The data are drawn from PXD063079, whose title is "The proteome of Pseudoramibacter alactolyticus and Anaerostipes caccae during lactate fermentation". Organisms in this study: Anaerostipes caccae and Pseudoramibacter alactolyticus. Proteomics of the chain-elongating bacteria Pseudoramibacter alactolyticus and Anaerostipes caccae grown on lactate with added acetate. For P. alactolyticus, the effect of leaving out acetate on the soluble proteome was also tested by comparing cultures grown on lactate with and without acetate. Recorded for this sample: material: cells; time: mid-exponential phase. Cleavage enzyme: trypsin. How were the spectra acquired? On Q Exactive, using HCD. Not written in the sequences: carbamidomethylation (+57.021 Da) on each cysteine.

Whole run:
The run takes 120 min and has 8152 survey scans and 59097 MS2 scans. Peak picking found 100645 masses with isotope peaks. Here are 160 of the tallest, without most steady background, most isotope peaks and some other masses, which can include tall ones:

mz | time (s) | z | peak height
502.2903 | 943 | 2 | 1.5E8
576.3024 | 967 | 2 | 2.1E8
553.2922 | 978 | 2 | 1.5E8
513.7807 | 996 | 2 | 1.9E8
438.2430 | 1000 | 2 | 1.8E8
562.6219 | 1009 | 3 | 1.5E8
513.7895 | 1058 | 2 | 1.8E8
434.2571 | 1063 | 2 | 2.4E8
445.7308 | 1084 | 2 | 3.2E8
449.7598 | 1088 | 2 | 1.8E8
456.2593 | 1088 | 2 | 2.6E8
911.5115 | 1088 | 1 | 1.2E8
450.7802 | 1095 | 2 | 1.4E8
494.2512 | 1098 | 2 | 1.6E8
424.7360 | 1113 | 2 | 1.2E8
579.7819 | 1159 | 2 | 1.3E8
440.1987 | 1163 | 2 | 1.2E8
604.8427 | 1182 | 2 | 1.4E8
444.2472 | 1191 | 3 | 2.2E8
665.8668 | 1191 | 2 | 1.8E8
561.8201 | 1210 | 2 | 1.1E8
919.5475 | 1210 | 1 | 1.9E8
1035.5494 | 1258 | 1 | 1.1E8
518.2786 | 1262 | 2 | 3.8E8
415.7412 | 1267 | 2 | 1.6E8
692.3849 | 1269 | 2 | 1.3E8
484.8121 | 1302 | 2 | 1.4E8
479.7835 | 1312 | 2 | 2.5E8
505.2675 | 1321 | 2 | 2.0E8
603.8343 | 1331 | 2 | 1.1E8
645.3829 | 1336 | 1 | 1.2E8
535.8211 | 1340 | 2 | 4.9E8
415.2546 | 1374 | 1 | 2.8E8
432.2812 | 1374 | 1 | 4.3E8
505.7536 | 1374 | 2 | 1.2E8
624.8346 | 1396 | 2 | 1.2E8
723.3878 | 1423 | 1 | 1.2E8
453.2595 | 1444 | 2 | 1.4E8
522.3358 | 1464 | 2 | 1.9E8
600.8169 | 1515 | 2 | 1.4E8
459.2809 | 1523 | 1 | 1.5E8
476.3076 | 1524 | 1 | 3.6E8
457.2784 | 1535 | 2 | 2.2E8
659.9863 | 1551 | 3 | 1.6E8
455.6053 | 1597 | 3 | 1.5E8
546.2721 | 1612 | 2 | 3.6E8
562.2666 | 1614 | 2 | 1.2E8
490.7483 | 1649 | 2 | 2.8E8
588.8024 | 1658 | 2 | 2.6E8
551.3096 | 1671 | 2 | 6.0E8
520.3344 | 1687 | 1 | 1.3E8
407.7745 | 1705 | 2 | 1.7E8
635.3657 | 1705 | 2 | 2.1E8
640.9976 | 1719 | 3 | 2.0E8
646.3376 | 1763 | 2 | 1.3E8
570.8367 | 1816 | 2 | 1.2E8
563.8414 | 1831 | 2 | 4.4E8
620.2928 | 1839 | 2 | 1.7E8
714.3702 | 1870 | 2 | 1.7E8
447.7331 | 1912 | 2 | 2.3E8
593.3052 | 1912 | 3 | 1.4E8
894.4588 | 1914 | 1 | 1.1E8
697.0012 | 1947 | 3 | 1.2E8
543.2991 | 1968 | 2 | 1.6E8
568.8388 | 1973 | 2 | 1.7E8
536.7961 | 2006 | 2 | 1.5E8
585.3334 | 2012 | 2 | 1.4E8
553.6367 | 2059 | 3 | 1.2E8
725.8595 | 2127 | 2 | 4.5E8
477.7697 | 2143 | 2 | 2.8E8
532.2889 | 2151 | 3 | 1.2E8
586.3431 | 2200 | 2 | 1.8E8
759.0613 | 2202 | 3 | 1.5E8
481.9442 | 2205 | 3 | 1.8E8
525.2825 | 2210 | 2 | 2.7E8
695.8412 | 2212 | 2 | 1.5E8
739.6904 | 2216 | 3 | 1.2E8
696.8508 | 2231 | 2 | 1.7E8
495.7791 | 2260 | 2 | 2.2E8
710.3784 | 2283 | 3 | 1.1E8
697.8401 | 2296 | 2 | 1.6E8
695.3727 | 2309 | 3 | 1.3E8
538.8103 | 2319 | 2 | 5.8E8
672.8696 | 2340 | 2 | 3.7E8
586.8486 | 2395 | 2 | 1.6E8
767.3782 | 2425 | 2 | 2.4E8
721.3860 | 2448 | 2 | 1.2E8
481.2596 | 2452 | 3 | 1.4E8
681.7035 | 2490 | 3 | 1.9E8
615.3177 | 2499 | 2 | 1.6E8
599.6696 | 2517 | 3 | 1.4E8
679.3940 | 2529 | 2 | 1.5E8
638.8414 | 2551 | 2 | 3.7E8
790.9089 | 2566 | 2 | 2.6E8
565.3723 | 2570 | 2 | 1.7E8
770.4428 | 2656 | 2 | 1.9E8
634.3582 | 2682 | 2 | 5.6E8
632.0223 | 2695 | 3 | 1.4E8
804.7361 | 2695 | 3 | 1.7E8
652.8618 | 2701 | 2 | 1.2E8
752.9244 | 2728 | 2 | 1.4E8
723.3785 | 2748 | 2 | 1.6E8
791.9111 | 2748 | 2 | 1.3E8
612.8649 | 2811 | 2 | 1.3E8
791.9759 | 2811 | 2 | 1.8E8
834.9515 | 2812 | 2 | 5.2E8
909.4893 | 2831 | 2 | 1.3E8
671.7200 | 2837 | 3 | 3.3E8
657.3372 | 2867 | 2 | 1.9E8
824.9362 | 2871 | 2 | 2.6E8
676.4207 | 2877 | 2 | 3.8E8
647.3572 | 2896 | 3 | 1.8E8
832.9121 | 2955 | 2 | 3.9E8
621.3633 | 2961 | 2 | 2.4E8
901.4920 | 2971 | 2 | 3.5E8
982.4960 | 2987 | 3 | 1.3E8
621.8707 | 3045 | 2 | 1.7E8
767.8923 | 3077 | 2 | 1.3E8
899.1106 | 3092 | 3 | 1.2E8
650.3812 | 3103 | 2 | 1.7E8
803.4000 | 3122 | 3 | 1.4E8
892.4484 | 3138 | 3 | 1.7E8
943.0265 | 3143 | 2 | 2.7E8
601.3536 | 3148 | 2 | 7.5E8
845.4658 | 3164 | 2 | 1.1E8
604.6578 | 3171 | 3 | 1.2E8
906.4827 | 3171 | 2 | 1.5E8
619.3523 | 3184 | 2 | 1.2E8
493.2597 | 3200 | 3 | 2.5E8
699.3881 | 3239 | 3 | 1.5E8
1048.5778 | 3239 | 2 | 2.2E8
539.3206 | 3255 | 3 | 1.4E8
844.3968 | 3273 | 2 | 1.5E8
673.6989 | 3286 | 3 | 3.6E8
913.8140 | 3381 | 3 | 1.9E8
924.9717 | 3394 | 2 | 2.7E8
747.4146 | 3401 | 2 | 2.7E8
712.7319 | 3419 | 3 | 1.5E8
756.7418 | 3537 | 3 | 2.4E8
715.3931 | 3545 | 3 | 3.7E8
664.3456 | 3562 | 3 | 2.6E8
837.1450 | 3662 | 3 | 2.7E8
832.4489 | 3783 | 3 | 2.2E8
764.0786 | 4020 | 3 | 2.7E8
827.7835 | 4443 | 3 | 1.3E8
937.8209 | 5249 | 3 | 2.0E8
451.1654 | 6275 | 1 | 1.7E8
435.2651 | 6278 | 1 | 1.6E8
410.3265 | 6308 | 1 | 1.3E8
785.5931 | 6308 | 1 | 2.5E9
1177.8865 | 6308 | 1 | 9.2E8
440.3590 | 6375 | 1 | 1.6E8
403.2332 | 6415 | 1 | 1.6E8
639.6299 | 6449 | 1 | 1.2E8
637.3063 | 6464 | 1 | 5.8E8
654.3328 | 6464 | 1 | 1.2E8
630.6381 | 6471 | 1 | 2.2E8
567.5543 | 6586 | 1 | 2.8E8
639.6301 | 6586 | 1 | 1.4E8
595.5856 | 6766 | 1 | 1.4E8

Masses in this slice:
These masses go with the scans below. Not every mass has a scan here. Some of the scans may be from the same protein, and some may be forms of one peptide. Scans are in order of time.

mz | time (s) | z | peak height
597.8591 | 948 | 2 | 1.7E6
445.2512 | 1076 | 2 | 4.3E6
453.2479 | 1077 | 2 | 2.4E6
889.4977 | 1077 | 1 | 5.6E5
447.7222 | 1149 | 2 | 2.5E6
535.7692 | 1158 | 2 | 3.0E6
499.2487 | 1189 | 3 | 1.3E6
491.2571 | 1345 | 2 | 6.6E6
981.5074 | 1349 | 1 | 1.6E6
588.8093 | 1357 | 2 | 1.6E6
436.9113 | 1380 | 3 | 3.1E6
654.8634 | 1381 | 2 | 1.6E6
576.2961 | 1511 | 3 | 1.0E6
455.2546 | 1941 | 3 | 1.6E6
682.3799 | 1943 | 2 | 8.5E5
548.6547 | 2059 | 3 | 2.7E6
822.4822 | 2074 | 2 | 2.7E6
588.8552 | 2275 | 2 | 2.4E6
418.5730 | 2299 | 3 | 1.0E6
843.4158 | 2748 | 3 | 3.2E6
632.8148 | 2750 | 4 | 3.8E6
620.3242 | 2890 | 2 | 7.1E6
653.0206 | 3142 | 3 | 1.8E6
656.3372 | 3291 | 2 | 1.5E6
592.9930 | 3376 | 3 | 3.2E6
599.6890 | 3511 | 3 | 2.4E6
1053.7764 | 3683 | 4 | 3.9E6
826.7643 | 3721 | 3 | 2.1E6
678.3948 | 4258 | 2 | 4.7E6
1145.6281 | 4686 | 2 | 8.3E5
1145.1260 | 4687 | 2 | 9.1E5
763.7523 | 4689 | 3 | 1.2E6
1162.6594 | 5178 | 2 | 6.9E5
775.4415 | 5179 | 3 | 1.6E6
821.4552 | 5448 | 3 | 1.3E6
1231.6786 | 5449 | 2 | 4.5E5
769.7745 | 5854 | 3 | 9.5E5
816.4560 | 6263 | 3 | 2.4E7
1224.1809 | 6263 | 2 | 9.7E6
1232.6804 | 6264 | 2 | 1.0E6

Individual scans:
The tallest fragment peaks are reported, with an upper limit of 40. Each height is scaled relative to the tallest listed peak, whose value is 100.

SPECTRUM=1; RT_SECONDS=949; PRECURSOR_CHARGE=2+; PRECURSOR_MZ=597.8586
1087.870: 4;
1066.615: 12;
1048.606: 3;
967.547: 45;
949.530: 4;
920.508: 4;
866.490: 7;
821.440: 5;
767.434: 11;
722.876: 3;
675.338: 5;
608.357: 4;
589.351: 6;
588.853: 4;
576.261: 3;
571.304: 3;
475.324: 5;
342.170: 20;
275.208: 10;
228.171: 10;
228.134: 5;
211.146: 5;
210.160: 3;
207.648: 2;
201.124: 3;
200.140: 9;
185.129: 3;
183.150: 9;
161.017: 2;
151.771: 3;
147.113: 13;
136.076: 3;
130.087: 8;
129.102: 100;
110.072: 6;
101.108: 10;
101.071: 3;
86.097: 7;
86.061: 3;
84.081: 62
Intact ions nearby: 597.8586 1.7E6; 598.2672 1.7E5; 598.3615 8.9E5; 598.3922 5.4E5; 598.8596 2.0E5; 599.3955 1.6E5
Identified fragments: 147.113 y1 +K; 275.208 y2 +K; 475.324 y4 +TV; 767.434 y6 +YE; 866.490 y7 +V; 967.547 y8 +T; 1066.615 y9 +V; 228.171 b2 +KV; 821.440 b7; 920.508 b8 +V; 1048.606 b9 +K; 129.102 y1-H2O; 130.087 y1-NH3; 949.530 y8-H2O; 210.160 b2-H2O; 211.146 b2-NH3; 101.108 a1; 588.853 parent-H2O²⁺; 84.081 immonium K-NH3; 136.076 immonium Y
Rank 1: KVTVYETVKK, 99%
From: Large ribosomal subunit protein bL17 (rplQ, B0MGW5, Anaerostipes caccae)

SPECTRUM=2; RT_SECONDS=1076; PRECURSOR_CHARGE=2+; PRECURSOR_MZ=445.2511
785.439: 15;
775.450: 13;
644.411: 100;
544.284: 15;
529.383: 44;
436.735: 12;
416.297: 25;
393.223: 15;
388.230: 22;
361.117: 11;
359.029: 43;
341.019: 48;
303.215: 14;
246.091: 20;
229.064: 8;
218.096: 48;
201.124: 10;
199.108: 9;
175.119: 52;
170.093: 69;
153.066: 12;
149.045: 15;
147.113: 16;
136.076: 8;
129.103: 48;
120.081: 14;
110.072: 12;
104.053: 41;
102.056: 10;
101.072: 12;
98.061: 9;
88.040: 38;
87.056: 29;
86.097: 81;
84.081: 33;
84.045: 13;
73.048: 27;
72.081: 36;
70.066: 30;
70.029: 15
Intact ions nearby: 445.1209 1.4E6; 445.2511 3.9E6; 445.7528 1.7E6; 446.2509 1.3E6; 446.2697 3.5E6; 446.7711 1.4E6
Identified fragments: 175.119 y1 +R; 303.215 y2 +K; 416.297 y3 +I; 529.383 y4 +L; 644.411 y5 +D; 775.450 y6 +M; 388.230 y6²⁺; 246.091 b2 +NM; 361.117 b3 +D; 229.064 b2-NH3; 87.056 a1; 218.096 a2; 436.735 parent-NH3²⁺; 84.081 immonium K-NH3; 86.097 immonium L/I; 88.040 immonium D; 104.053 immonium M
Rank 1: NMDLIKR, 99%
From: L-lactate permease (ANACAC_01343, B0MCQ1, Anaerostipes caccae)

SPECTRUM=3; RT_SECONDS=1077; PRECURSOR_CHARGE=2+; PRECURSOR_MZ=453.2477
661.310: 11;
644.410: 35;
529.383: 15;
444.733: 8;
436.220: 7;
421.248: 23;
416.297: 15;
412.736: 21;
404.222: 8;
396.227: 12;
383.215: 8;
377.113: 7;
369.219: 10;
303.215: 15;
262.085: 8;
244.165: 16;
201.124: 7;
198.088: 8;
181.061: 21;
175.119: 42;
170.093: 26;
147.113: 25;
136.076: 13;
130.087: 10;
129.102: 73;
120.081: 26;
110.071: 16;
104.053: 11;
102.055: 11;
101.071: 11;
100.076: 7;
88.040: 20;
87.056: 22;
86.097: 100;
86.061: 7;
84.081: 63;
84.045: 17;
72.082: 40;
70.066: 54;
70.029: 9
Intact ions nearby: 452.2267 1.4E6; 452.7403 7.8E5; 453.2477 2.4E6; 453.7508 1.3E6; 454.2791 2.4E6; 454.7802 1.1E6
Against scan 2, this peptide measures about 15.99 Da heavier. Recurring here: that scan's y1, y2, y3, y4 and y5. Shifted by that mass, divided by the ion's charge: scan 2's b2 to 262.085, b3 to 377.113, y6²⁺ to 396.227.
Identified fragments: 175.119 y1 +R; 303.215 y2 +K; 416.297 y3 +I; 529.383 y4 +L; 644.410 y5 +D; 396.227 y6²⁺ +M(+15.99); 262.085 b2 +NM(+15.99); 377.113 b3 +D; 198.088 b2-CH4SO; 87.056 a1; 421.248 parent-CH4SO²⁺; 444.733 parent-NH3²⁺; 84.081 immonium K-NH3; 86.097 immonium L/I; 88.040 immonium D; 104.053 immonium M
Rank 1: NM(+15.99)DLIKR, 99%
From: L-lactate permease (ANACAC_01343, B0MCQ1, Anaerostipes caccae)

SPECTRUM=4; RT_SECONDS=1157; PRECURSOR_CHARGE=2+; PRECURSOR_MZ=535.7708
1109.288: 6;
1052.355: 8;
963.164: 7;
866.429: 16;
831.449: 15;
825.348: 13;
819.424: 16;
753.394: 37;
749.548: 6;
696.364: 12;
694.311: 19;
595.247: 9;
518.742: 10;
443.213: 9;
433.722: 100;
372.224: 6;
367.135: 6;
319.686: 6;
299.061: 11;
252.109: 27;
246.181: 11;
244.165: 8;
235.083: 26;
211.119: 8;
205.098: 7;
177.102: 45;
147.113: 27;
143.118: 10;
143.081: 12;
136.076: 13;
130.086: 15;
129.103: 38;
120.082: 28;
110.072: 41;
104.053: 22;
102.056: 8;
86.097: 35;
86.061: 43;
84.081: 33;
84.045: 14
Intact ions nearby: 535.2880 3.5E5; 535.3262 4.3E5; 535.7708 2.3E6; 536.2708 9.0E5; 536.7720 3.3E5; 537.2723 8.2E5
Identified fragments: 147.113 y1 +K; 246.181 y2 +V; 819.424 y7; 252.109 b2 +NH; 367.135 b3 +D; 595.247 b5 +LD; 694.311 b6 +V; 825.348 b7 +M; 129.103 y1-H2O; 130.086 y1-NH3; 235.083 b2-NH3; 443.213 int. DLDV; 84.081 immonium K-NH3; 86.097 immonium L/I; 104.053 immonium M; 110.072 immonium H
Rank 1: NHDLDVMVK, 99%
From: Aspartate--tRNA(Asp/Asn) ligase (aspS, B0MED8, Anaerostipes caccae)

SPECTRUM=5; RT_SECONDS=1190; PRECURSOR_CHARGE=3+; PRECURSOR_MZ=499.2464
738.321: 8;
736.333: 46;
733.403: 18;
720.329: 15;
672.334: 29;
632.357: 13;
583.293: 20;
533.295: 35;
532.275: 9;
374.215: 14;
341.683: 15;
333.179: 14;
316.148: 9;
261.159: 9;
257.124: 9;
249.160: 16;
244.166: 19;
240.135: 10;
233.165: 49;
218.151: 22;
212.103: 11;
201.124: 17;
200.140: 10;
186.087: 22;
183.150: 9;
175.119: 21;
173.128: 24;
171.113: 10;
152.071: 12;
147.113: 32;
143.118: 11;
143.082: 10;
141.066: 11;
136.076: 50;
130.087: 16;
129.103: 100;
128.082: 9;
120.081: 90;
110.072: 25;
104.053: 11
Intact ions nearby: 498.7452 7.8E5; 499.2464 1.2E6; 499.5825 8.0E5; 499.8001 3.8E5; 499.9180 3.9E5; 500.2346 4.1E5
Identified fragments: 147.113 y1 +K; 218.151 y2 +A; 333.179 y3 +D; 533.295 y5 +TV; 632.357 y6 +V; 733.403 y7 +T; 129.103 y1-H2O; 130.087 y1-NH3; 200.140 y2-H2O; 201.124 y2-NH3; 316.148 y3-NH3; 240.135 b2-H2O; 120.081 immonium F
Rank 1: EKDNFETVTVDAK, 99%
From: Large ribosomal subunit protein bL17 (rplQ, B0MGW5, Anaerostipes caccae)

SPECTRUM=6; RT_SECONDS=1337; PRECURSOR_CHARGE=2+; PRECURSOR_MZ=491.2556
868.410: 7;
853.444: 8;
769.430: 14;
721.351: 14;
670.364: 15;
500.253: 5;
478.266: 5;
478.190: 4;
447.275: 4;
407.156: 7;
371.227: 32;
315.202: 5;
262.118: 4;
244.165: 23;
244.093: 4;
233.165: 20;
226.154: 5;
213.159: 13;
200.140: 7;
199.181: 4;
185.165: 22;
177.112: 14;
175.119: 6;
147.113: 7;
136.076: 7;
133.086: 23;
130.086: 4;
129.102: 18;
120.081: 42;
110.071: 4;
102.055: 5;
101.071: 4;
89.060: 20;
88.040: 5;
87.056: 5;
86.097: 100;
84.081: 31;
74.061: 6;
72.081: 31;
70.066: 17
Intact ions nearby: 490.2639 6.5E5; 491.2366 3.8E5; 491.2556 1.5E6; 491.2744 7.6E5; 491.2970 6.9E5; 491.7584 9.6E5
Identified fragments: 147.113 y1 +K; 244.165 y2 +P; 315.202 y3 +A; 478.266 y4 +Y; 721.351 y6 +NE; 129.102 y1-H2O; 130.086 y1-NH3; 226.154 y2-H2O; 233.165 a2; 244.093 int. NE; 262.118 int. FN; 407.156 int. NEY; 478.190 int. NEYA; 70.066 immonium P; 84.081 immonium K-NH3; 86.097 immonium L/I; 87.056 immonium N; 102.055 immonium E; 120.081 immonium F; 136.076 immonium Y
Rank 1: LFNEYAPK, 99%
From: Large ribosomal subunit protein bL17 (rplQ, B0MGW5, Anaerostipes caccae)

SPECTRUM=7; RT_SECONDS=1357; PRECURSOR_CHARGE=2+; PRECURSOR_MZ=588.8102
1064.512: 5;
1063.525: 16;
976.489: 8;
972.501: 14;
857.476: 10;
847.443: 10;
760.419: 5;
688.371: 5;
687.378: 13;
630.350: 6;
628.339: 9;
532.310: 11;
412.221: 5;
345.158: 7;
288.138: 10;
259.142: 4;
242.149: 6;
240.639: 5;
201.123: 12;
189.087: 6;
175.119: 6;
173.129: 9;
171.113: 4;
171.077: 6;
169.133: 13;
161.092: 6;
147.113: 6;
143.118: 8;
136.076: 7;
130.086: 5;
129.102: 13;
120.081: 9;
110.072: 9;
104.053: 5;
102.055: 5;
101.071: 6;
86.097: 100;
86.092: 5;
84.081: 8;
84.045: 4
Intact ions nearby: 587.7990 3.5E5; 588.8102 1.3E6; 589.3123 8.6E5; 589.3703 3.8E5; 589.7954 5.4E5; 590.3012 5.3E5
Identified fragments: 147.113 y1 +K; 532.310 y5; 760.419 y7 +DI; 847.443 y8 +S; 976.489 y9 +E; 1063.525 y10 +S; 201.123 b2 +IS; 129.102 y1-H2O; 130.086 y1-NH3; 173.129 a2; 143.118 int. IG-CO; 171.113 int. IG; 242.149 int. QL; 84.045 immonium E-H2O; 84.081 immonium K-NH3; 86.097 immonium L/I; 101.071 immonium Q; 102.055 immonium E
Rank 1: ISESDIGSQLK, 99%
From: Aspartate--tRNA(Asp/Asn) ligase (aspS, B0MED8, Anaerostipes caccae)

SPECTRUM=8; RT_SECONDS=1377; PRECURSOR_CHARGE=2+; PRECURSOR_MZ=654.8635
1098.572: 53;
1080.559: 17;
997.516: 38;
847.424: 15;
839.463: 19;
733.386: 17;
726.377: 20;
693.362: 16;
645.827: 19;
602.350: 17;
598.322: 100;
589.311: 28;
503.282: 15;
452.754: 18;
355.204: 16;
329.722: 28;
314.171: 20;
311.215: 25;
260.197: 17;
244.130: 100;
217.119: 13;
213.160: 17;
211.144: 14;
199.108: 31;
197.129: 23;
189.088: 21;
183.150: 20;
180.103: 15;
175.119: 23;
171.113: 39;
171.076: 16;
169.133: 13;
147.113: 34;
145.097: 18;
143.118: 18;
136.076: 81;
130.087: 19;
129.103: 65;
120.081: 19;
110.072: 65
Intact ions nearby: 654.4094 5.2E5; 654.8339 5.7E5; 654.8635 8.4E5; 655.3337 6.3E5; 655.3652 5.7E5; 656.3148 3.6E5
Identified fragments: 147.113 y1 +K; 355.204 y3 +AH; 726.377 y6 +ELE; 839.463 y7 +I; 997.516 y9 +GT; 1098.572 y10 +T; 598.322 y11²⁺ +P; 211.144 b2 +IP; 129.103 y1-H2O; 130.087 y1-NH3; 1080.559 y10-H2O; 589.311 y11-H2O²⁺; 183.150 a2; 314.171 int. LEA; 110.072 immonium H
Rank 1: IPTGTIELEAHK, 99%
From: Aspartate--tRNA(Asp/Asn) ligase (aspS, B0MED8, Anaerostipes caccae)

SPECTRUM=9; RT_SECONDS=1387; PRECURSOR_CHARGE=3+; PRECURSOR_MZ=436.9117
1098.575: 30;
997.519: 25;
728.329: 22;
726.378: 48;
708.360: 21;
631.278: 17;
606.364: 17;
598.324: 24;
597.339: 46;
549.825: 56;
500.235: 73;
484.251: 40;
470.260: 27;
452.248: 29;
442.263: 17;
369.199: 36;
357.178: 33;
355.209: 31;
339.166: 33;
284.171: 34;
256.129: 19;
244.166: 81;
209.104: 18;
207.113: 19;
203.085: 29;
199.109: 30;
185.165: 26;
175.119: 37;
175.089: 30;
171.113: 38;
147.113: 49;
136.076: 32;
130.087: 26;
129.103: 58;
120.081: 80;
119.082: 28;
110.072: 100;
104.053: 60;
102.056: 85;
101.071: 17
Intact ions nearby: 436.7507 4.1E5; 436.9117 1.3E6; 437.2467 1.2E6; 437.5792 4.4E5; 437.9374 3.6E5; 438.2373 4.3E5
The same neutral mass as scan 8, in a different charge state and at about the same time. The peaks in common include scan 8's y1, y3, y6, y10 and y11²⁺.
Identified fragments: 147.113 y1 +K; 284.171 y2 +H; 355.209 y3 +A; 484.251 y4 +E; 597.339 y5 +L; 726.378 y6 +E; 1098.575 y10; 598.324 y11²⁺ +P; 470.260 b5; 129.103 y1-H2O; 130.087 y1-NH3; 708.360 y6-H2O; 452.248 b5-H2O; 442.263 a5; 256.129 int. PTG; 357.178 int. PTGT; 102.056 immonium E; 110.072 immonium H
Rank 1: IPTGTIELEAHK, 99%
From: Aspartate--tRNA(Asp/Asn) ligase (aspS, B0MED8, Anaerostipes caccae)

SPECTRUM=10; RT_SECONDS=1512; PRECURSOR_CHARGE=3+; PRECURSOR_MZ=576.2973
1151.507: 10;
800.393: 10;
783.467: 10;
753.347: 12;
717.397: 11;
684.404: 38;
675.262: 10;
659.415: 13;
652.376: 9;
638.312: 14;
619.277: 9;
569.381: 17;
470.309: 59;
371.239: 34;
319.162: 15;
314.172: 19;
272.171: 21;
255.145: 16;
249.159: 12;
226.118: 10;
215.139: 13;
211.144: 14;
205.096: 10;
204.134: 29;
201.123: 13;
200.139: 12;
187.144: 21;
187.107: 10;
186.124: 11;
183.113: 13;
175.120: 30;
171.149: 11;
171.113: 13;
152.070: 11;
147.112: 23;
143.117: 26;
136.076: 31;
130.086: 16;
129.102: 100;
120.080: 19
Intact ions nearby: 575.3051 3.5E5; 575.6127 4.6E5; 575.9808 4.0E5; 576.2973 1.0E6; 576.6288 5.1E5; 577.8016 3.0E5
Identified fragments: 147.112 y1 +K; 204.134 y2 +G; 319.162 y3 +D; 638.312 y6 +GYV; 753.347 y7 +D; 186.124 b2 +KG; 717.397 b7; 129.102 y1-H2O; 130.086 y1-NH3; 187.107 y2-NH3; 120.080 immonium F; 136.076 immonium Y
Rank 1: KGFVDGLKEDGYVDGK, 90%
From: ABC transporter substrate binding protein (ANACAC_00296, B0M9S3, Anaerostipes caccae)

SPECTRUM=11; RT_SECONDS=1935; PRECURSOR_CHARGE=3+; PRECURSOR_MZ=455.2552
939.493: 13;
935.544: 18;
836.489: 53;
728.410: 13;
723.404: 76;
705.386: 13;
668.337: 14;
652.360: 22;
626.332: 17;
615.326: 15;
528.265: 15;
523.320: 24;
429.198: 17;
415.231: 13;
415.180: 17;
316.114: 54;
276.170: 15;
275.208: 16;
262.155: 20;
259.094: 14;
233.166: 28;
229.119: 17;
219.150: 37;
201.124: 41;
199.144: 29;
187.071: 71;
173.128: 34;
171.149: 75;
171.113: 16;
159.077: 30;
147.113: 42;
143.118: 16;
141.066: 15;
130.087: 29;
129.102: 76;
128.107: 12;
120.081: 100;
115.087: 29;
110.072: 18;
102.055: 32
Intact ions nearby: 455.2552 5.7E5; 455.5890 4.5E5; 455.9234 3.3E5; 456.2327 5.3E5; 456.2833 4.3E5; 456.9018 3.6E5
Identified fragments: 147.113 y1 +K; 275.208 y2 +K; 523.320 y4 +TF; 652.360 y5 +E; 723.404 y6 +A; 836.489 y7 +L; 935.544 y8 +V; 171.113 b2 +IG; 429.198 b4 +EE; 528.265 b5 +V; 129.102 y1-H2O; 130.087 y1-NH3; 705.386 y6-H2O; 143.118 a2; 316.114 int. GEE; 415.180 int. GEEV; 102.055 immonium E; 120.081 immonium F
Rank 1: IGEEVLAETFKK, 99%
From: Aspartate--tRNA(Asp/Asn) ligase (aspS, B0MED8, Anaerostipes caccae)

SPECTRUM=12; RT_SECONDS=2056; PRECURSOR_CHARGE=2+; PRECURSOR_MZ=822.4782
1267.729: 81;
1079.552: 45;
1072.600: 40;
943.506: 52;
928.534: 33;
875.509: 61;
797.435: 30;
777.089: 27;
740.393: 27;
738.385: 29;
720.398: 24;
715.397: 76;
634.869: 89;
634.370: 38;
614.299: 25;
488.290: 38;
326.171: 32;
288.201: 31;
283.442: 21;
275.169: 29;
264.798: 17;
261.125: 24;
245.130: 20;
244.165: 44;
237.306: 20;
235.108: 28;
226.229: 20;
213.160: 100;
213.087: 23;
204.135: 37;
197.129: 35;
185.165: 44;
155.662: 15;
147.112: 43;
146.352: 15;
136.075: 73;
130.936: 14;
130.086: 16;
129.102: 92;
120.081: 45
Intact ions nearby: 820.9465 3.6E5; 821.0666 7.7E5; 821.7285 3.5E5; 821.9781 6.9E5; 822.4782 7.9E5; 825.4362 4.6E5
Identified fragments: 147.112 y1 +K; 204.135 y2 +G; 275.169 y3 +A; 715.397 y7; 943.506 y9 +EV; 1267.729 y12 +PVK; 634.370 y12²⁺; 213.160 b2 +VL; 928.534 b8; 720.398 b13²⁺; 129.102 y1-H2O; 130.086 y1-NH3; 797.435 y8-NH3; 185.165 a2; 197.129 int. PV; 261.125 int. YP; 326.171 int. EVP; 136.075 immonium Y; 634.869 y12²⁺ M+1
Rank 1: VLYPVKEVPTELAGK as its M+1 isotope, 99%
From: Large ribosomal subunit protein bL17 (rplQ, B0MGW5, Anaerostipes caccae)

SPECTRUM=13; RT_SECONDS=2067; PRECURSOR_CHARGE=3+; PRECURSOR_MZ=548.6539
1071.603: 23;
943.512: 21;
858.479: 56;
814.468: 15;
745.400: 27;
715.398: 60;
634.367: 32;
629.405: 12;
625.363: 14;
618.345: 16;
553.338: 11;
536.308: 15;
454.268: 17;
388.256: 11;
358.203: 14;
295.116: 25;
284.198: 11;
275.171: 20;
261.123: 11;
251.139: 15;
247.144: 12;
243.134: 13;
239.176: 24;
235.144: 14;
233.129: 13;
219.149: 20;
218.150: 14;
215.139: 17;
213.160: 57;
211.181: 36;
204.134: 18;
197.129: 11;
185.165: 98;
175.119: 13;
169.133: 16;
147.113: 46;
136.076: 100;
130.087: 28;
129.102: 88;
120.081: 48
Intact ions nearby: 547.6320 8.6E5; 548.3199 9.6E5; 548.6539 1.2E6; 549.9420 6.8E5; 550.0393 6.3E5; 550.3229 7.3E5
Identified fragments: 147.113 y1 +K; 204.134 y2 +G; 275.171 y3 +A; 388.256 y4 +L; 618.345 y6 +TE; 715.398 y7 +P; 358.203 y7²⁺; 814.468 y8 +V; 943.512 y9 +E; 1071.603 y10 +K; 536.308 y10²⁺; 634.367 y12²⁺ +PV; 213.160 b2 +VL; 129.102 y1-H2O; 130.087 y1-NH3; 625.363 y12-H2O²⁺; 185.165 a2; 169.133 int. PV-CO; 197.129 int. PV; 215.139 int. EL-CO; 233.129 int. YP-CO; 243.134 int. EL; 261.123 int. YP; 454.268 int. PVKE; 553.338 int. PVKEV; 136.076 immonium Y
Rank 1: VLYPVKEVPTELAGK as its M+1 isotope, 99%
From: Large ribosomal subunit protein bL17 (rplQ, B0MGW5, Anaerostipes caccae)

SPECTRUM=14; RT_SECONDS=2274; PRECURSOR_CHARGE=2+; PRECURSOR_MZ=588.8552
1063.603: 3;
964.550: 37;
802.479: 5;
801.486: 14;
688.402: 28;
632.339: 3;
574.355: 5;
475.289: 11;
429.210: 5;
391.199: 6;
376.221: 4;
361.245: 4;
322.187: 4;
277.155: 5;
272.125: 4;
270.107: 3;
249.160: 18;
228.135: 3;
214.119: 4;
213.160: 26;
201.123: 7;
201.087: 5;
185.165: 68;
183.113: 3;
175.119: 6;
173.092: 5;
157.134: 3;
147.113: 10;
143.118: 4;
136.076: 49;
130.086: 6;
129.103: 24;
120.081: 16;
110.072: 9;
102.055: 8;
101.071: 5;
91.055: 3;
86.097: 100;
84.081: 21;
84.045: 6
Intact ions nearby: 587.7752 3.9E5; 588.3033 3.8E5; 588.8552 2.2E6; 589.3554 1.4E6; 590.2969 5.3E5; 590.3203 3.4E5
Identified fragments: 147.113 y1 +K; 361.245 y3 +TL; 475.289 y4 +N; 574.355 y5 +V; 688.402 y6 +N; 801.486 y7 +I; 964.550 y8 +Y; 1063.603 y9 +V; 213.160 b2 +LV; 376.221 b3 +Y; 129.103 y1-H2O; 130.086 y1-NH3; 185.165 a2; 214.119 int. NV; 228.135 int. IN; 249.160 int. YI-CO; 277.155 int. YI; 391.199 int. YIN; 429.210 int. NVNT; 84.081 immonium K-NH3; 86.097 immonium L/I; 136.076 immonium Y
Rank 1: LVYINVNTLK, 99%
From: 3-dehydroquinate synthase (aroB, B0M9S9, Anaerostipes caccae)

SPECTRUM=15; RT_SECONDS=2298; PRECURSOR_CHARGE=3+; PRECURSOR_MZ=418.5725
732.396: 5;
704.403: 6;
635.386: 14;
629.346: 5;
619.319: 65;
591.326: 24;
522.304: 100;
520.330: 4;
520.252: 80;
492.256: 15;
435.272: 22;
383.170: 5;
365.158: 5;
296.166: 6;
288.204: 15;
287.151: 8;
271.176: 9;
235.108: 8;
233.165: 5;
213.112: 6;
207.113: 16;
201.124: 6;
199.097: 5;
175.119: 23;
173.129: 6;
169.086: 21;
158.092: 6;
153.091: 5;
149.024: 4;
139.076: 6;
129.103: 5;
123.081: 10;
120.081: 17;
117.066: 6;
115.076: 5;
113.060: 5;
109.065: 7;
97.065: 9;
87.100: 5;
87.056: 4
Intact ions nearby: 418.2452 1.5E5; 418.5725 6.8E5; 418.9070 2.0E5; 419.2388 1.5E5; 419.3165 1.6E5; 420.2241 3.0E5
Identified fragments: 175.119 y1 +R; 288.204 y2 +L; 435.272 y3 +F; 522.304 y4 +S; 635.386 y5 +I; 520.252 b4; 619.319 b5 +V; 158.092 y1-NH3; 271.176 y2-NH3; 287.151 b2-NH3; 492.256 a4; 591.326 a5; 173.129 int. IS-CO; 201.124 int. IS; 207.113 int. SF-CO; 235.108 int. SF; 120.081 immonium F
Rank 1: FRSEVISFLR, 99%
From: Aspartate--tRNA(Asp/Asn) ligase (aspS, B0MED8, Anaerostipes caccae)

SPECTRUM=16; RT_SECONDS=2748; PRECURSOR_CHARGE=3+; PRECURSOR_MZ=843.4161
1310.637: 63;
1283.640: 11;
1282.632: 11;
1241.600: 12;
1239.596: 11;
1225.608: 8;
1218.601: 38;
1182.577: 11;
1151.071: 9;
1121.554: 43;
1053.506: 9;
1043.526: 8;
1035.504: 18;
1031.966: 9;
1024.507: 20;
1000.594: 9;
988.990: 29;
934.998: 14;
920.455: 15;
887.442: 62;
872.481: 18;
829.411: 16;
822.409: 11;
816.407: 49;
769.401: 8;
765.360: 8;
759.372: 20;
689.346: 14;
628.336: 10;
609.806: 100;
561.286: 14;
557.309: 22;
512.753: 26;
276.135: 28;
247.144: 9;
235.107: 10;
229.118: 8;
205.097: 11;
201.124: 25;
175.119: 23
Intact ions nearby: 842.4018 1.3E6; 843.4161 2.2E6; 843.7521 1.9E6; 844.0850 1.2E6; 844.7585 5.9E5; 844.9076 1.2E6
Identified fragments: 175.119 y1 +R; 557.309 y5; 628.336 y6 +A; 759.372 y7 +M; 816.407 y8 +G; 887.442 y9 +A; 1024.507 y10 +H; 512.753 y10²⁺; 1121.554 y11 +P; 561.286 y11²⁺; 1218.601 y12 +P; 609.806 y12²⁺; 920.455 y18²⁺; 988.990 y19²⁺ +H; 205.097 b2 +FG; 276.135 b3 +A; 689.346 b6 +LYH; 1035.504 b9 +AFQ; 1182.577 b10 +F; 1239.596 b11 +G; 1310.637 b12 +A; 1282.632 a12; 201.124 int. ID-CO; 229.118 int. ID; 1283.640 a12 M+1
Rank 1: FGALYHAFQFGAPPHAGMAPGIDR, 99%
From: Aspartate--tRNA(Asp/Asn) ligase (aspS, B0MED8, Anaerostipes caccae)

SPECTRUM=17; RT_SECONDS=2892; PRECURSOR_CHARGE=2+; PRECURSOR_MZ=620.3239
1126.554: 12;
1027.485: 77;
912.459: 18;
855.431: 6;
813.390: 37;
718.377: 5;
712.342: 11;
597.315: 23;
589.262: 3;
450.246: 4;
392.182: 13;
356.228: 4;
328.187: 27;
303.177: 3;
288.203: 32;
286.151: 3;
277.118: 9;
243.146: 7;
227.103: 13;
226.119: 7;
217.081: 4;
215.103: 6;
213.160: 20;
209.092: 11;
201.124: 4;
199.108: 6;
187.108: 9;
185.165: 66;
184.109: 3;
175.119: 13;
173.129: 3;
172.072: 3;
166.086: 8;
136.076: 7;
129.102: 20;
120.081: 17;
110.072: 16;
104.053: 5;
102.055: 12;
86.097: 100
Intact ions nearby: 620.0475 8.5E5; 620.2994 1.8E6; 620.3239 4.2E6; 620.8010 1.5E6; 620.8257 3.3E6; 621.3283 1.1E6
Identified fragments: 175.119 y1 +R; 303.177 y2 +Q; 450.246 y3 +F; 597.315 y4 +F; 712.342 y5 +D; 813.390 y6 +T; 912.459 y7 +V; 1027.485 y8 +D; 1126.554 y9 +V; 213.160 b2 +IV; 328.187 b3 +D; 286.151 y2-NH3; 185.165 a2; 173.129 int. VT-CO; 187.108 int. VD-CO; 201.124 int. VT; 215.103 int. VD; 217.081 int. TD; 86.097 immonium L/I; 120.081 immonium F
Rank 1: IVDVTDFFQR, 99%
From: Aspartate--tRNA(Asp/Asn) ligase (aspS, B0MED8, Anaerostipes caccae)

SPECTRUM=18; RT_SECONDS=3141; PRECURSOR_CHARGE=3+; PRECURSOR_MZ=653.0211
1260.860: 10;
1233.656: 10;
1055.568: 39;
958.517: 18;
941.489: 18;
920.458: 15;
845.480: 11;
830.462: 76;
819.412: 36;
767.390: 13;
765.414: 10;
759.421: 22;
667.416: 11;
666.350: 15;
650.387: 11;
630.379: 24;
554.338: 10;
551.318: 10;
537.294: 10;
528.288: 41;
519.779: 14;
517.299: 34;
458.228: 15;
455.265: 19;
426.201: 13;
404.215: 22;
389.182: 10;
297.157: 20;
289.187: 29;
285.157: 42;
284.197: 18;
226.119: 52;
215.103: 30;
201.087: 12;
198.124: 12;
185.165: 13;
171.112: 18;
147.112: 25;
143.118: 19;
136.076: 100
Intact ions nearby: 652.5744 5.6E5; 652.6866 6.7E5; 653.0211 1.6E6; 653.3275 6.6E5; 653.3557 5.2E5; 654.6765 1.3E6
Identified fragments: -
Rank 1: no reliable match

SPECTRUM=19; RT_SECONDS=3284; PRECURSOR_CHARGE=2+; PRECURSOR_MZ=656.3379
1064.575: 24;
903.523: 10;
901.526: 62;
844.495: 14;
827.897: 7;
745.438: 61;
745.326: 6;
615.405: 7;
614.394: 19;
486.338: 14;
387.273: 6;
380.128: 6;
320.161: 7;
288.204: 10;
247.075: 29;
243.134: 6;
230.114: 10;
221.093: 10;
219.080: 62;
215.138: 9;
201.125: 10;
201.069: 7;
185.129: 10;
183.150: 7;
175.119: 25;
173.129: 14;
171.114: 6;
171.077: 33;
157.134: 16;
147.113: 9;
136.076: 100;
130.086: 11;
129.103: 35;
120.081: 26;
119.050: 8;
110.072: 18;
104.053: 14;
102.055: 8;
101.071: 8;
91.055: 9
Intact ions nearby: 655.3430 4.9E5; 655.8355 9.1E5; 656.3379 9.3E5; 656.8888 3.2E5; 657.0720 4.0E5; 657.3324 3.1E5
Identified fragments: 175.119 y1 +R; 288.204 y2 +L; 387.273 y3 +V; 486.338 y4 +V; 614.394 y5 +Q; 745.438 y6 +M; 844.495 y7 +V; 901.526 y8 +G; 1064.575 y9 +Y; 247.075 b2 +DM; 219.080 a2; 221.093 int. YG; 320.161 int. YGV; 101.071 immonium Q; 104.053 immonium M; 136.076 immonium Y
Rank 1: DMYGVMQVVLR as its M+1 isotope, 99%
From: Aspartate--tRNA(Asp/Asn) ligase (aspS, B0MED8, Anaerostipes caccae)

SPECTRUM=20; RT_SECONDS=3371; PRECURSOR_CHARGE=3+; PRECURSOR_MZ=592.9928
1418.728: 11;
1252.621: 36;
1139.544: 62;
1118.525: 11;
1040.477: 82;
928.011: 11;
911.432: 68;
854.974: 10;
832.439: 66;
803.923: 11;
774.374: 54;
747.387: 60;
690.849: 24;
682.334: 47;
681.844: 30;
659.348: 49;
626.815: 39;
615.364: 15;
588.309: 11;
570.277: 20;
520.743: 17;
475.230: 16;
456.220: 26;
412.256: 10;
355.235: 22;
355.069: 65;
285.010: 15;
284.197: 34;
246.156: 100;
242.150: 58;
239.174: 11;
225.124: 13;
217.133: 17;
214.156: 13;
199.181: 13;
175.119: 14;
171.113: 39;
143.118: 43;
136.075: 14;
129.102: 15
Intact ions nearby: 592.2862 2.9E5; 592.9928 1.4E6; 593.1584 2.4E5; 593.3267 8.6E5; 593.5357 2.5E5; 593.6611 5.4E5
Identified fragments: 175.119 y1 +R; 246.156 y2 +A; 475.230 y4 +ND; 588.309 y5 +L; 659.348 y6 +A; 774.374 y7 +D; 911.432 y8 +H; 456.220 y8²⁺; 1040.477 y9 +E; 520.743 y9²⁺; 1139.544 y10 +V; 570.277 y10²⁺; 1252.621 y11 +L; 626.815 y11²⁺; 690.849 y12²⁺ +Q; 747.387 y13²⁺ +L; 803.923 y14²⁺ +I; 832.439 y15²⁺ +G; 171.113 b2 +IG; 284.197 b3 +I; 681.844 y12-H2O²⁺; 682.334 y12-NH3²⁺; 143.118 a2; 214.156 int. LQ-CO; 242.150 int. LQ; 355.235 int. ILQ; 412.256 int. GILQ
Rank 1: IGILQLVEHDALNDAR, 99%
From: ABC transporter substrate binding protein (ANACAC_00296, B0M9S3, Anaerostipes caccae)

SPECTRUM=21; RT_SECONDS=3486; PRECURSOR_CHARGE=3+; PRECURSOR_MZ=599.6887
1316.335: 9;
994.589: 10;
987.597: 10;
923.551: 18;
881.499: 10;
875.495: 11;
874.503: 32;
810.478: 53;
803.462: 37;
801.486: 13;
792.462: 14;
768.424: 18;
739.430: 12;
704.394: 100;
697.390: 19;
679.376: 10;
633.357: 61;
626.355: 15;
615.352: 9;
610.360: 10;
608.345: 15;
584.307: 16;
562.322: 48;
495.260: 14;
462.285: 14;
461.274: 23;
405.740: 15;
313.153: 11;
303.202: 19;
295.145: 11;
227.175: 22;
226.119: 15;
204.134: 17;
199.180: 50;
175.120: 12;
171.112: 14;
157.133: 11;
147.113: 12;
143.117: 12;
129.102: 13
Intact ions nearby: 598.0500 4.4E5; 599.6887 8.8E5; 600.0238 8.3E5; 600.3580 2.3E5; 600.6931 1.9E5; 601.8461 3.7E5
Identified fragments: 147.113 y1 +K; 204.134 y2 +G; 303.202 y3 +V; 461.274 y5 +GT; 562.322 y6 +T; 633.357 y7 +A; 704.394 y8 +A; 803.462 y9 +V; 874.503 y10 +A; 987.597 y11 +I; 227.175 b2 +II; 626.355 b6; 739.430 b7 +I; 810.478 b8 +A; 923.551 b9 +I; 994.589 b10 +A; 129.102 y1-H2O; 615.352 y7-H2O; 608.345 b6-H2O; 792.462 b8-H2O; 199.180 a2; 143.117 int. AV-CO; 171.112 int. AV; 226.119 int. PQ; 313.153 int. SPQ; 610.360 int. PQSIAI
Rank 1: IISPQSIAIAVAATGTVGK, 99%
From: L-lactate permease (ANACAC_01343, B0MCQ1, Anaerostipes caccae)

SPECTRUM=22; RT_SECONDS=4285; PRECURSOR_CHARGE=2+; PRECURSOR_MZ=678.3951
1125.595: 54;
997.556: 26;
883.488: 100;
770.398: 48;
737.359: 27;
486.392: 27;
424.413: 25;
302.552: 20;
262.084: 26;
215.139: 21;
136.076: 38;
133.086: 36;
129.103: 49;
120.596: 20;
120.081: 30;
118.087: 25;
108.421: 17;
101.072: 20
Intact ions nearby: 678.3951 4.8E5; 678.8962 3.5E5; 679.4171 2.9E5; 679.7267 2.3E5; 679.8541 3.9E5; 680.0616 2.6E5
Identified fragments: 118.087 y1 +V; 770.398 b8; 883.488 b9 +L; 1125.595 b11 +IE
Rank 1: KGDGALEVLIELV, 90%
From: Large ribosomal subunit protein bL17 (rplQ, B0MGW5, Anaerostipes caccae)

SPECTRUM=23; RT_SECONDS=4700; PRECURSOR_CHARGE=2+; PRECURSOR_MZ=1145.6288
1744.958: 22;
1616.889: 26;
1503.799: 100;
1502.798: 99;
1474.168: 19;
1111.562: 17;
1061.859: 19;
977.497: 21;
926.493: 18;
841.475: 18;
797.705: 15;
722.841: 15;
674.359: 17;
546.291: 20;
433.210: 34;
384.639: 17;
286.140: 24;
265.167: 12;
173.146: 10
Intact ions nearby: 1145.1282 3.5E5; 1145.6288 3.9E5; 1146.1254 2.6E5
Identified fragments: 977.497 y10; 1502.798 y15; 286.140 b3 +GID; 433.210 b4 +F; 546.291 b5 +I; 674.359 b6 +Q; 1503.799 y15 M+1
Rank 1: GIDFIQIPTTLLSQVDSSIGGK as its M+1 isotope, 90%
From: 3-dehydroquinate synthase (aroB, B0M9S9, Anaerostipes caccae)

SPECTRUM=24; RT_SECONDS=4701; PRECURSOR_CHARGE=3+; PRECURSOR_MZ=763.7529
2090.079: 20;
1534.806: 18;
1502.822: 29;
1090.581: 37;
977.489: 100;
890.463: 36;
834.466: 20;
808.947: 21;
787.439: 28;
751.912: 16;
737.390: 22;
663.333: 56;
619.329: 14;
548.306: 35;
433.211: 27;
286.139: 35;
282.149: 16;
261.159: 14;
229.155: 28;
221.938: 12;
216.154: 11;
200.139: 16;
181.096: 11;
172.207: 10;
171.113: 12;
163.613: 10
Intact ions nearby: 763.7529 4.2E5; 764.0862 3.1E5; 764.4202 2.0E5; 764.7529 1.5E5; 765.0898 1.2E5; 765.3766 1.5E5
Identified fragments: 261.159 y3 +GGK; 548.306 y6 +SSI; 663.333 y7 +D; 890.463 y9 +QV; 977.489 y10 +S; 1090.581 y11 +L; 1502.822 y15; 751.912 y15²⁺; 171.113 b2 +GI; 286.139 b3 +D; 433.211 b4 +F; 787.439 b7 +IQI
Rank 1: GIDFIQIPTTLLSQVDSSIGGK, 90%
From: 3-dehydroquinate synthase (aroB, B0M9S9, Anaerostipes caccae)

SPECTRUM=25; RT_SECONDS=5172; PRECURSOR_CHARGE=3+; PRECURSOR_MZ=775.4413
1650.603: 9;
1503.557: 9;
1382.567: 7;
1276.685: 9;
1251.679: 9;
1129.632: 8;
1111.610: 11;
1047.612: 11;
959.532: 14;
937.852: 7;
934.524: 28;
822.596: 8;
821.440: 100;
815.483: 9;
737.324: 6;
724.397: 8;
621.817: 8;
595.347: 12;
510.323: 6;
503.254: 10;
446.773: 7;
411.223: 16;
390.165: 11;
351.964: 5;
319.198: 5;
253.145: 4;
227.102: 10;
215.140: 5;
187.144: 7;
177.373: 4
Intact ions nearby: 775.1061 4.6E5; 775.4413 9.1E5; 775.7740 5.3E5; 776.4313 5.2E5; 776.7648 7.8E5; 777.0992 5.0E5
Identified fragments: 319.198 y3 +TAK; 595.347 y5 +YL; 724.397 y6 +E; 821.440 y7 +P; 411.223 y7²⁺; 934.524 y8 +I; 1047.612 y9 +I; 1251.679 y11 +GF; 815.483 b8; 959.532 b10 +SG; 1129.632 b12 +LG; 1276.685 b13 +F; 1111.610 b12-H2O; 187.144 int. IT-CO; 215.140 int. IT; 227.102 int. PE; 390.165 int. PEY; 503.254 int. IPEY
Rank 1: GIGM(+15.99)ITLLSGLGFIIPEYLTAK as its M+1 isotope, 90%
From: L-lactate permease (ANACAC_01343, B0MCQ1, Anaerostipes caccae)

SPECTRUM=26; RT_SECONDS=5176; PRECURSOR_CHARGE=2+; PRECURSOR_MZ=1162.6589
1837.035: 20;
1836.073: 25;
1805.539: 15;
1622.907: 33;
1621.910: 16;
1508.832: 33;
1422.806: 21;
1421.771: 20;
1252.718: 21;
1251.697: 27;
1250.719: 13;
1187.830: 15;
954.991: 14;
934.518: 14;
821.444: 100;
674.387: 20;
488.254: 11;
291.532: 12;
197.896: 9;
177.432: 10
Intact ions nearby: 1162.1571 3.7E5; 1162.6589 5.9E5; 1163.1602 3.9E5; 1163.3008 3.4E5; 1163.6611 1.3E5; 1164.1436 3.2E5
Identified fragments: 821.444 y7; 934.518 y8 +I; 1251.697 y11 +GFI; 1508.832 y14 +SGL; 1621.910 y15 +L; 1836.073 y17 +TL; 488.254 b5; 674.387 y12-NH3²⁺; 1622.907 y15 M+1
Rank 1: GIGM(+15.99)ITLLSGLGFIIPEYLTAK as its M+1 isotope, 90%
From: L-lactate permease (ANACAC_01343, B0MCQ1, Anaerostipes caccae)

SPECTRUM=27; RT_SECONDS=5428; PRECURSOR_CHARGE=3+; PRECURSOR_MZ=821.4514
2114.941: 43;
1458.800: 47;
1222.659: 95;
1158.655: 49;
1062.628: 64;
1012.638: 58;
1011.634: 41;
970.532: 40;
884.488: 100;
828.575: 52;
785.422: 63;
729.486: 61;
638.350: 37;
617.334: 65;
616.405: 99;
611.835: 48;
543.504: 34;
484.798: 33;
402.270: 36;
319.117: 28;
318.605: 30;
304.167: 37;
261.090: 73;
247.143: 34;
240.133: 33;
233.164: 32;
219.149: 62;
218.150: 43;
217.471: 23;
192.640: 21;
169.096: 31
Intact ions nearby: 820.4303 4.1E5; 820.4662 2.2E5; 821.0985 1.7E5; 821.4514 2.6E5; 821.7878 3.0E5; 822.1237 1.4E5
Identified fragments: 218.150 y2 +AK; 402.270 y4 +LA; 616.405 y6 +TI; 729.486 y7 +I; 1062.628 y10 +SM(+15.99)V; 1222.659 y11 +C; 611.835 y11²⁺; 247.143 b2 +FV; 304.167 b3 +G; 617.334 b6 +AEL; 785.422 b8 +PA; 884.488 b9 +V; 1158.655 y11-CH4SO; 219.149 a2; 169.096 int. PA
Rank 1: FVGAELPAVIGSVCSM(+15.99)VITILAAK, 90%
From: L-lactate permease (ANACAC_01343, B0MCQ1, Anaerostipes caccae)

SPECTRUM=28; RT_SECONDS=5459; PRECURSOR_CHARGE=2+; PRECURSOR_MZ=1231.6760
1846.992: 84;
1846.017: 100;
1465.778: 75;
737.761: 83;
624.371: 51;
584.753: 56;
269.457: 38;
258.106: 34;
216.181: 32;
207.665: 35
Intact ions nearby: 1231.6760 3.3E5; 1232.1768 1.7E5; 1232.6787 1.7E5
Identified fragments: 1465.778 y14; 1846.017 y18; 258.106 int. GAE
Rank 1: FVGAELPAVIGSVCSM(+15.99)VITILAAK, 60%
From: L-lactate permease (ANACAC_01343, B0MCQ1, Anaerostipes caccae), if the peptide is right

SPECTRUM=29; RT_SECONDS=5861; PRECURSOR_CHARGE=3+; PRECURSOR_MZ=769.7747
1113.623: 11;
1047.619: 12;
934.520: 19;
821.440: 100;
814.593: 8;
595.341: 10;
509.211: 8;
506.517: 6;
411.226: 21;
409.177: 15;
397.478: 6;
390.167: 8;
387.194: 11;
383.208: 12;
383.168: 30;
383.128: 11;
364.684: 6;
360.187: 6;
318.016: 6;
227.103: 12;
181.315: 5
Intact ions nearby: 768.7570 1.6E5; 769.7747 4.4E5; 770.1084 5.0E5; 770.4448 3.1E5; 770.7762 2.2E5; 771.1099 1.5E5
Identified fragments: 595.341 y5; 821.440 y7 +PE; 411.226 y7²⁺; 934.520 y8 +I; 1047.619 y9 +I; 1113.623 b12; 227.103 int. PE; 390.167 int. PEY
Rank 1: GIGMITLLSGLGFIIPEYLTAK, 60%
From: L-lactate permease (ANACAC_01343, B0MCQ1, Anaerostipes caccae), if the peptide is right

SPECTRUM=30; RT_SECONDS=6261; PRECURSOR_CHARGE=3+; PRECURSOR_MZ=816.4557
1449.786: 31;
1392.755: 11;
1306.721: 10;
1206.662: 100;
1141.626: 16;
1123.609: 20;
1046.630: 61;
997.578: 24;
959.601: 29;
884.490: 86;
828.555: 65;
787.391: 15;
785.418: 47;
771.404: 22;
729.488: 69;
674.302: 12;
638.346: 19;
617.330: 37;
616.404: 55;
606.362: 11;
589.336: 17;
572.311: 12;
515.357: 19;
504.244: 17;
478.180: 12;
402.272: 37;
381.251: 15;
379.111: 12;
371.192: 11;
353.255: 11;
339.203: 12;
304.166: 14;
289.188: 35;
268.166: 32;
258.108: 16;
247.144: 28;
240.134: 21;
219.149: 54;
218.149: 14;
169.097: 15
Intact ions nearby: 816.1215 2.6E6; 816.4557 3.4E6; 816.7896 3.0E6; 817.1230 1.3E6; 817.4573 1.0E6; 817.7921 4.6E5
Identified fragments: 218.149 y2 +AK; 289.188 y3 +A; 402.272 y4 +L; 515.357 y5 +I; 616.404 y6 +T; 729.488 y7 +I; 828.555 y8 +V; 959.601 y9 +M; 1046.630 y10 +S; 1206.662 y11 +C; 1392.755 y13 +SV; 1449.786 y14 +G; 247.144 b2 +FV; 304.166 b3 +G; 504.244 b5 +AE; 617.330 b6 +L; 785.418 b8 +PA; 884.490 b9 +V; 997.578 b10 +I; 1141.626 b12 +GS; 1123.609 b12-H2O; 219.149 a2; 589.336 a6; 169.097 int. PA; 258.108 int. GAE; 268.166 int. PAV; 371.192 int. GAEL; 379.111 int. CSM; 381.251 int. LPAV; 478.180 int. VCSM
Rank 1: FVGAELPAVIGSVCSMVITILAAK as its M+1 isotope, 99%
From: L-lactate permease (ANACAC_01343, B0MCQ1, Anaerostipes caccae)

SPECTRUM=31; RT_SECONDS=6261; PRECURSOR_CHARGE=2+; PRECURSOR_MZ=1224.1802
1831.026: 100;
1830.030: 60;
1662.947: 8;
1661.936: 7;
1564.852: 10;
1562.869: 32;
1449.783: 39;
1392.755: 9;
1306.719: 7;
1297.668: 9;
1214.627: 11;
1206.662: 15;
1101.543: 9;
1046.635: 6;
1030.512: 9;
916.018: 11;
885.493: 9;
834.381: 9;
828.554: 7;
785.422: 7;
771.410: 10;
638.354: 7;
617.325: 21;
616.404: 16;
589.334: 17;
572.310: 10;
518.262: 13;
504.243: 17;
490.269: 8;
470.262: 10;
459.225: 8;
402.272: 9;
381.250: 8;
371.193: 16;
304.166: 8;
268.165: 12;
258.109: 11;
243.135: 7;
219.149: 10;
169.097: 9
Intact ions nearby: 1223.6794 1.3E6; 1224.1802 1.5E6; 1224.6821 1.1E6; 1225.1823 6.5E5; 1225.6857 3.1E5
Identified fragments: 402.272 y4; 616.404 y6 +TI; 828.554 y8 +VI; 1046.635 y10 +SM; 1206.662 y11 +C; 1392.755 y13 +SV; 1449.783 y14 +G; 1562.869 y15 +I; 1661.936 y16 +V; 1830.030 y18 +PA; 304.166 b3 +FVG; 504.243 b5 +AE; 617.325 b6 +L; 785.422 b8 +PA; 219.149 a2; 589.334 a6; 169.097 int. PA; 243.135 int. EL; 258.109 int. GAE; 268.165 int. PAV; 371.193 int. GAEL; 381.250 int. LPAV; 1662.947 y16 M+1; 1831.026 y18 M+1
Rank 1: FVGAELPAVIGSVCSMVITILAAK as its M+1 isotope, 99%
From: L-lactate permease (ANACAC_01343, B0MCQ1, Anaerostipes caccae)

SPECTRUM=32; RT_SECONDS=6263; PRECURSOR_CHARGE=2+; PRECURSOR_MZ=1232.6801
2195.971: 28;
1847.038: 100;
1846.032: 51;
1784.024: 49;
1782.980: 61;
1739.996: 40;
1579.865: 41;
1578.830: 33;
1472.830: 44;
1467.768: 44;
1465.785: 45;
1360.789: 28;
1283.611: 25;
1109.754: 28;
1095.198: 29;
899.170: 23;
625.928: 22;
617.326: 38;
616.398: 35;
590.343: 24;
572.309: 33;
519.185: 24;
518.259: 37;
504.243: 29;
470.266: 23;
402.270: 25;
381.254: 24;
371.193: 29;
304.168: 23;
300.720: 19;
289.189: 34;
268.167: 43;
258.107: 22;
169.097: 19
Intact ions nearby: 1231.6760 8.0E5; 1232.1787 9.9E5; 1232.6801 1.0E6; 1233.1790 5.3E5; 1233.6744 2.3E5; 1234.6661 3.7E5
Identified fragments: 289.189 y3 +AAK; 402.270 y4 +L; 616.398 y6 +TI; 1465.785 y14; 1578.830 y15 +I; 1846.032 y18 +PAV; 304.168 b3 +FVG; 504.243 b5 +AE; 617.326 b6 +L; 258.107 int. GAE; 268.167 int. PAV; 371.193 int. GAEL; 1847.038 y18 M+1
Rank 1: FVGAELPAVIGSVCSM(+15.99)VITILAAK as its M+2 isotope, 90%
From: L-lactate permease (ANACAC_01343, B0MCQ1, Anaerostipes caccae)

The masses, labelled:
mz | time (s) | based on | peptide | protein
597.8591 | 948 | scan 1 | KVTVYETVKK | rplQ
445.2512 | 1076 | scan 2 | NMDLIKR | L-lactate permease (B0MCQ1)
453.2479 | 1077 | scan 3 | NM(+15.99)DLIKR | L-lactate permease (B0MCQ1)
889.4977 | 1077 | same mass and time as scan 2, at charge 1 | NMDLIKR | L-lactate permease (B0MCQ1)
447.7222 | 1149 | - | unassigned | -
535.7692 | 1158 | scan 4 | NHDLDVMVK | aspS
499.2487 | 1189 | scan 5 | EKDNFETVTVDAK | rplQ
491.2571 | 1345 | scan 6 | LFNEYAPK | rplQ
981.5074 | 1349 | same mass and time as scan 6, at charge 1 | LFNEYAPK | rplQ
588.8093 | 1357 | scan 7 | ISESDIGSQLK | aspS
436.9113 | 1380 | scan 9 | IPTGTIELEAHK | aspS
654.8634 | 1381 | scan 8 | IPTGTIELEAHK | aspS
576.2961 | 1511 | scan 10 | KGFVDGLKEDGYVDGK | ABC transporter substrate binding protein (B0M9S3)
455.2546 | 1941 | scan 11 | IGEEVLAETFKK | aspS
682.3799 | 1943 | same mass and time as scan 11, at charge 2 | IGEEVLAETFKK | aspS
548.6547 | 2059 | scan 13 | VLYPVKEVPTELAGK as its M+1 isotope | rplQ
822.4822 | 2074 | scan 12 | VLYPVKEVPTELAGK as its M+1 isotope | rplQ
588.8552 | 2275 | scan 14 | LVYINVNTLK | aroB
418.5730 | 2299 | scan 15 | FRSEVISFLR | aspS
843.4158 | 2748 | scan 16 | FGALYHAFQFGAPPHAGMAPGIDR | aspS
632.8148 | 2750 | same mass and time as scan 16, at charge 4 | FGALYHAFQFGAPPHAGMAPGIDR | aspS
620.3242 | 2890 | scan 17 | IVDVTDFFQR | aspS
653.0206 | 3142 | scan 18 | unassigned | -
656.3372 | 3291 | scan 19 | DMYGVMQVVLR as its M+1 isotope | aspS
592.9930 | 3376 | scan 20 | IGILQLVEHDALNDAR | ABC transporter substrate binding protein (B0M9S3)
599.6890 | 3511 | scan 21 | IISPQSIAIAVAATGTVGK | L-lactate permease (B0MCQ1)
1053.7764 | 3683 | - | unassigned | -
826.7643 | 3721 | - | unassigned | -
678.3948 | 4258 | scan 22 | KGDGALEVLIELV | rplQ
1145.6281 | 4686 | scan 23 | GIDFIQIPTTLLSQVDSSIGGK as its M+1 isotope | aroB
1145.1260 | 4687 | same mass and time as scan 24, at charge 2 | GIDFIQIPTTLLSQVDSSIGGK | aroB
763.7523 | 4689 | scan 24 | GIDFIQIPTTLLSQVDSSIGGK | aroB
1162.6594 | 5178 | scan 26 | GIGM(+15.99)ITLLSGLGFIIPEYLTAK as its M+1 isotope | L-lactate permease (B0MCQ1)
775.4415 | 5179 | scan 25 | GIGM(+15.99)ITLLSGLGFIIPEYLTAK as its M+1 isotope | L-lactate permease (B0MCQ1)
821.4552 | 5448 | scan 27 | FVGAELPAVIGSVCSM(+15.99)VITILAAK | L-lactate permease (B0MCQ1)
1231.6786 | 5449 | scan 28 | FVGAELPAVIGSVCSM(+15.99)VITILAAK (uncertain) | L-lactate permease (B0MCQ1), if the peptide is right
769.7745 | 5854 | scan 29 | GIGMITLLSGLGFIIPEYLTAK (uncertain) | L-lactate permease (B0MCQ1), if the peptide is right
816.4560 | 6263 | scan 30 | FVGAELPAVIGSVCSMVITILAAK as its M+1 isotope | L-lactate permease (B0MCQ1)
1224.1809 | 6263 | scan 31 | FVGAELPAVIGSVCSMVITILAAK as its M+1 isotope | L-lactate permease (B0MCQ1)
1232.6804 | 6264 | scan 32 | FVGAELPAVIGSVCSM(+15.99)VITILAAK as its M+2 isotope | L-lactate permease (B0MCQ1)

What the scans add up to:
- Scans 1, 5, 6, 12, 13 and 22: 5 peptides of Large ribosomal subunit protein bL17 (rplQ, B0MGW5, Anaerostipes caccae). These scans cover residues 55-67, 86-95, 114-128, 141-148 and 166-178 of its 178 residues.
- Scans 2, 3, 21, 25, 26, 27, 30, 31 and 32: 4 peptides of L-lactate permease (ANACAC_01343, B0MCQ1, Anaerostipes caccae). These scans cover residues 86-92, 210-255 and 467-485 of its 515 residues. Scans 28 and 29 may belong here too.
- Scans 4, 7, 8, 9, 11, 15, 16, 17 and 19: 8 peptides of Aspartate--tRNA(Asp/Asn) ligase (aspS, B0MED8, Anaerostipes caccae). These scans cover residues 21-31, 52-62, 94-105, 150-159, 258-269, 307-316, 494-502 and 518-541 of its 589 residues.
- Scans 10 and 20: 2 peptides of ABC transporter substrate binding protein (ANACAC_00296, B0M9S3, Anaerostipes caccae). These scans cover residues 34-65 of its 148 residues.
- Scans 14, 23 and 24: 2 peptides of 3-dehydroquinate synthase (aroB, B0M9S9, Anaerostipes caccae). These scans cover residues 126-147 and 167-176 of its 364 residues.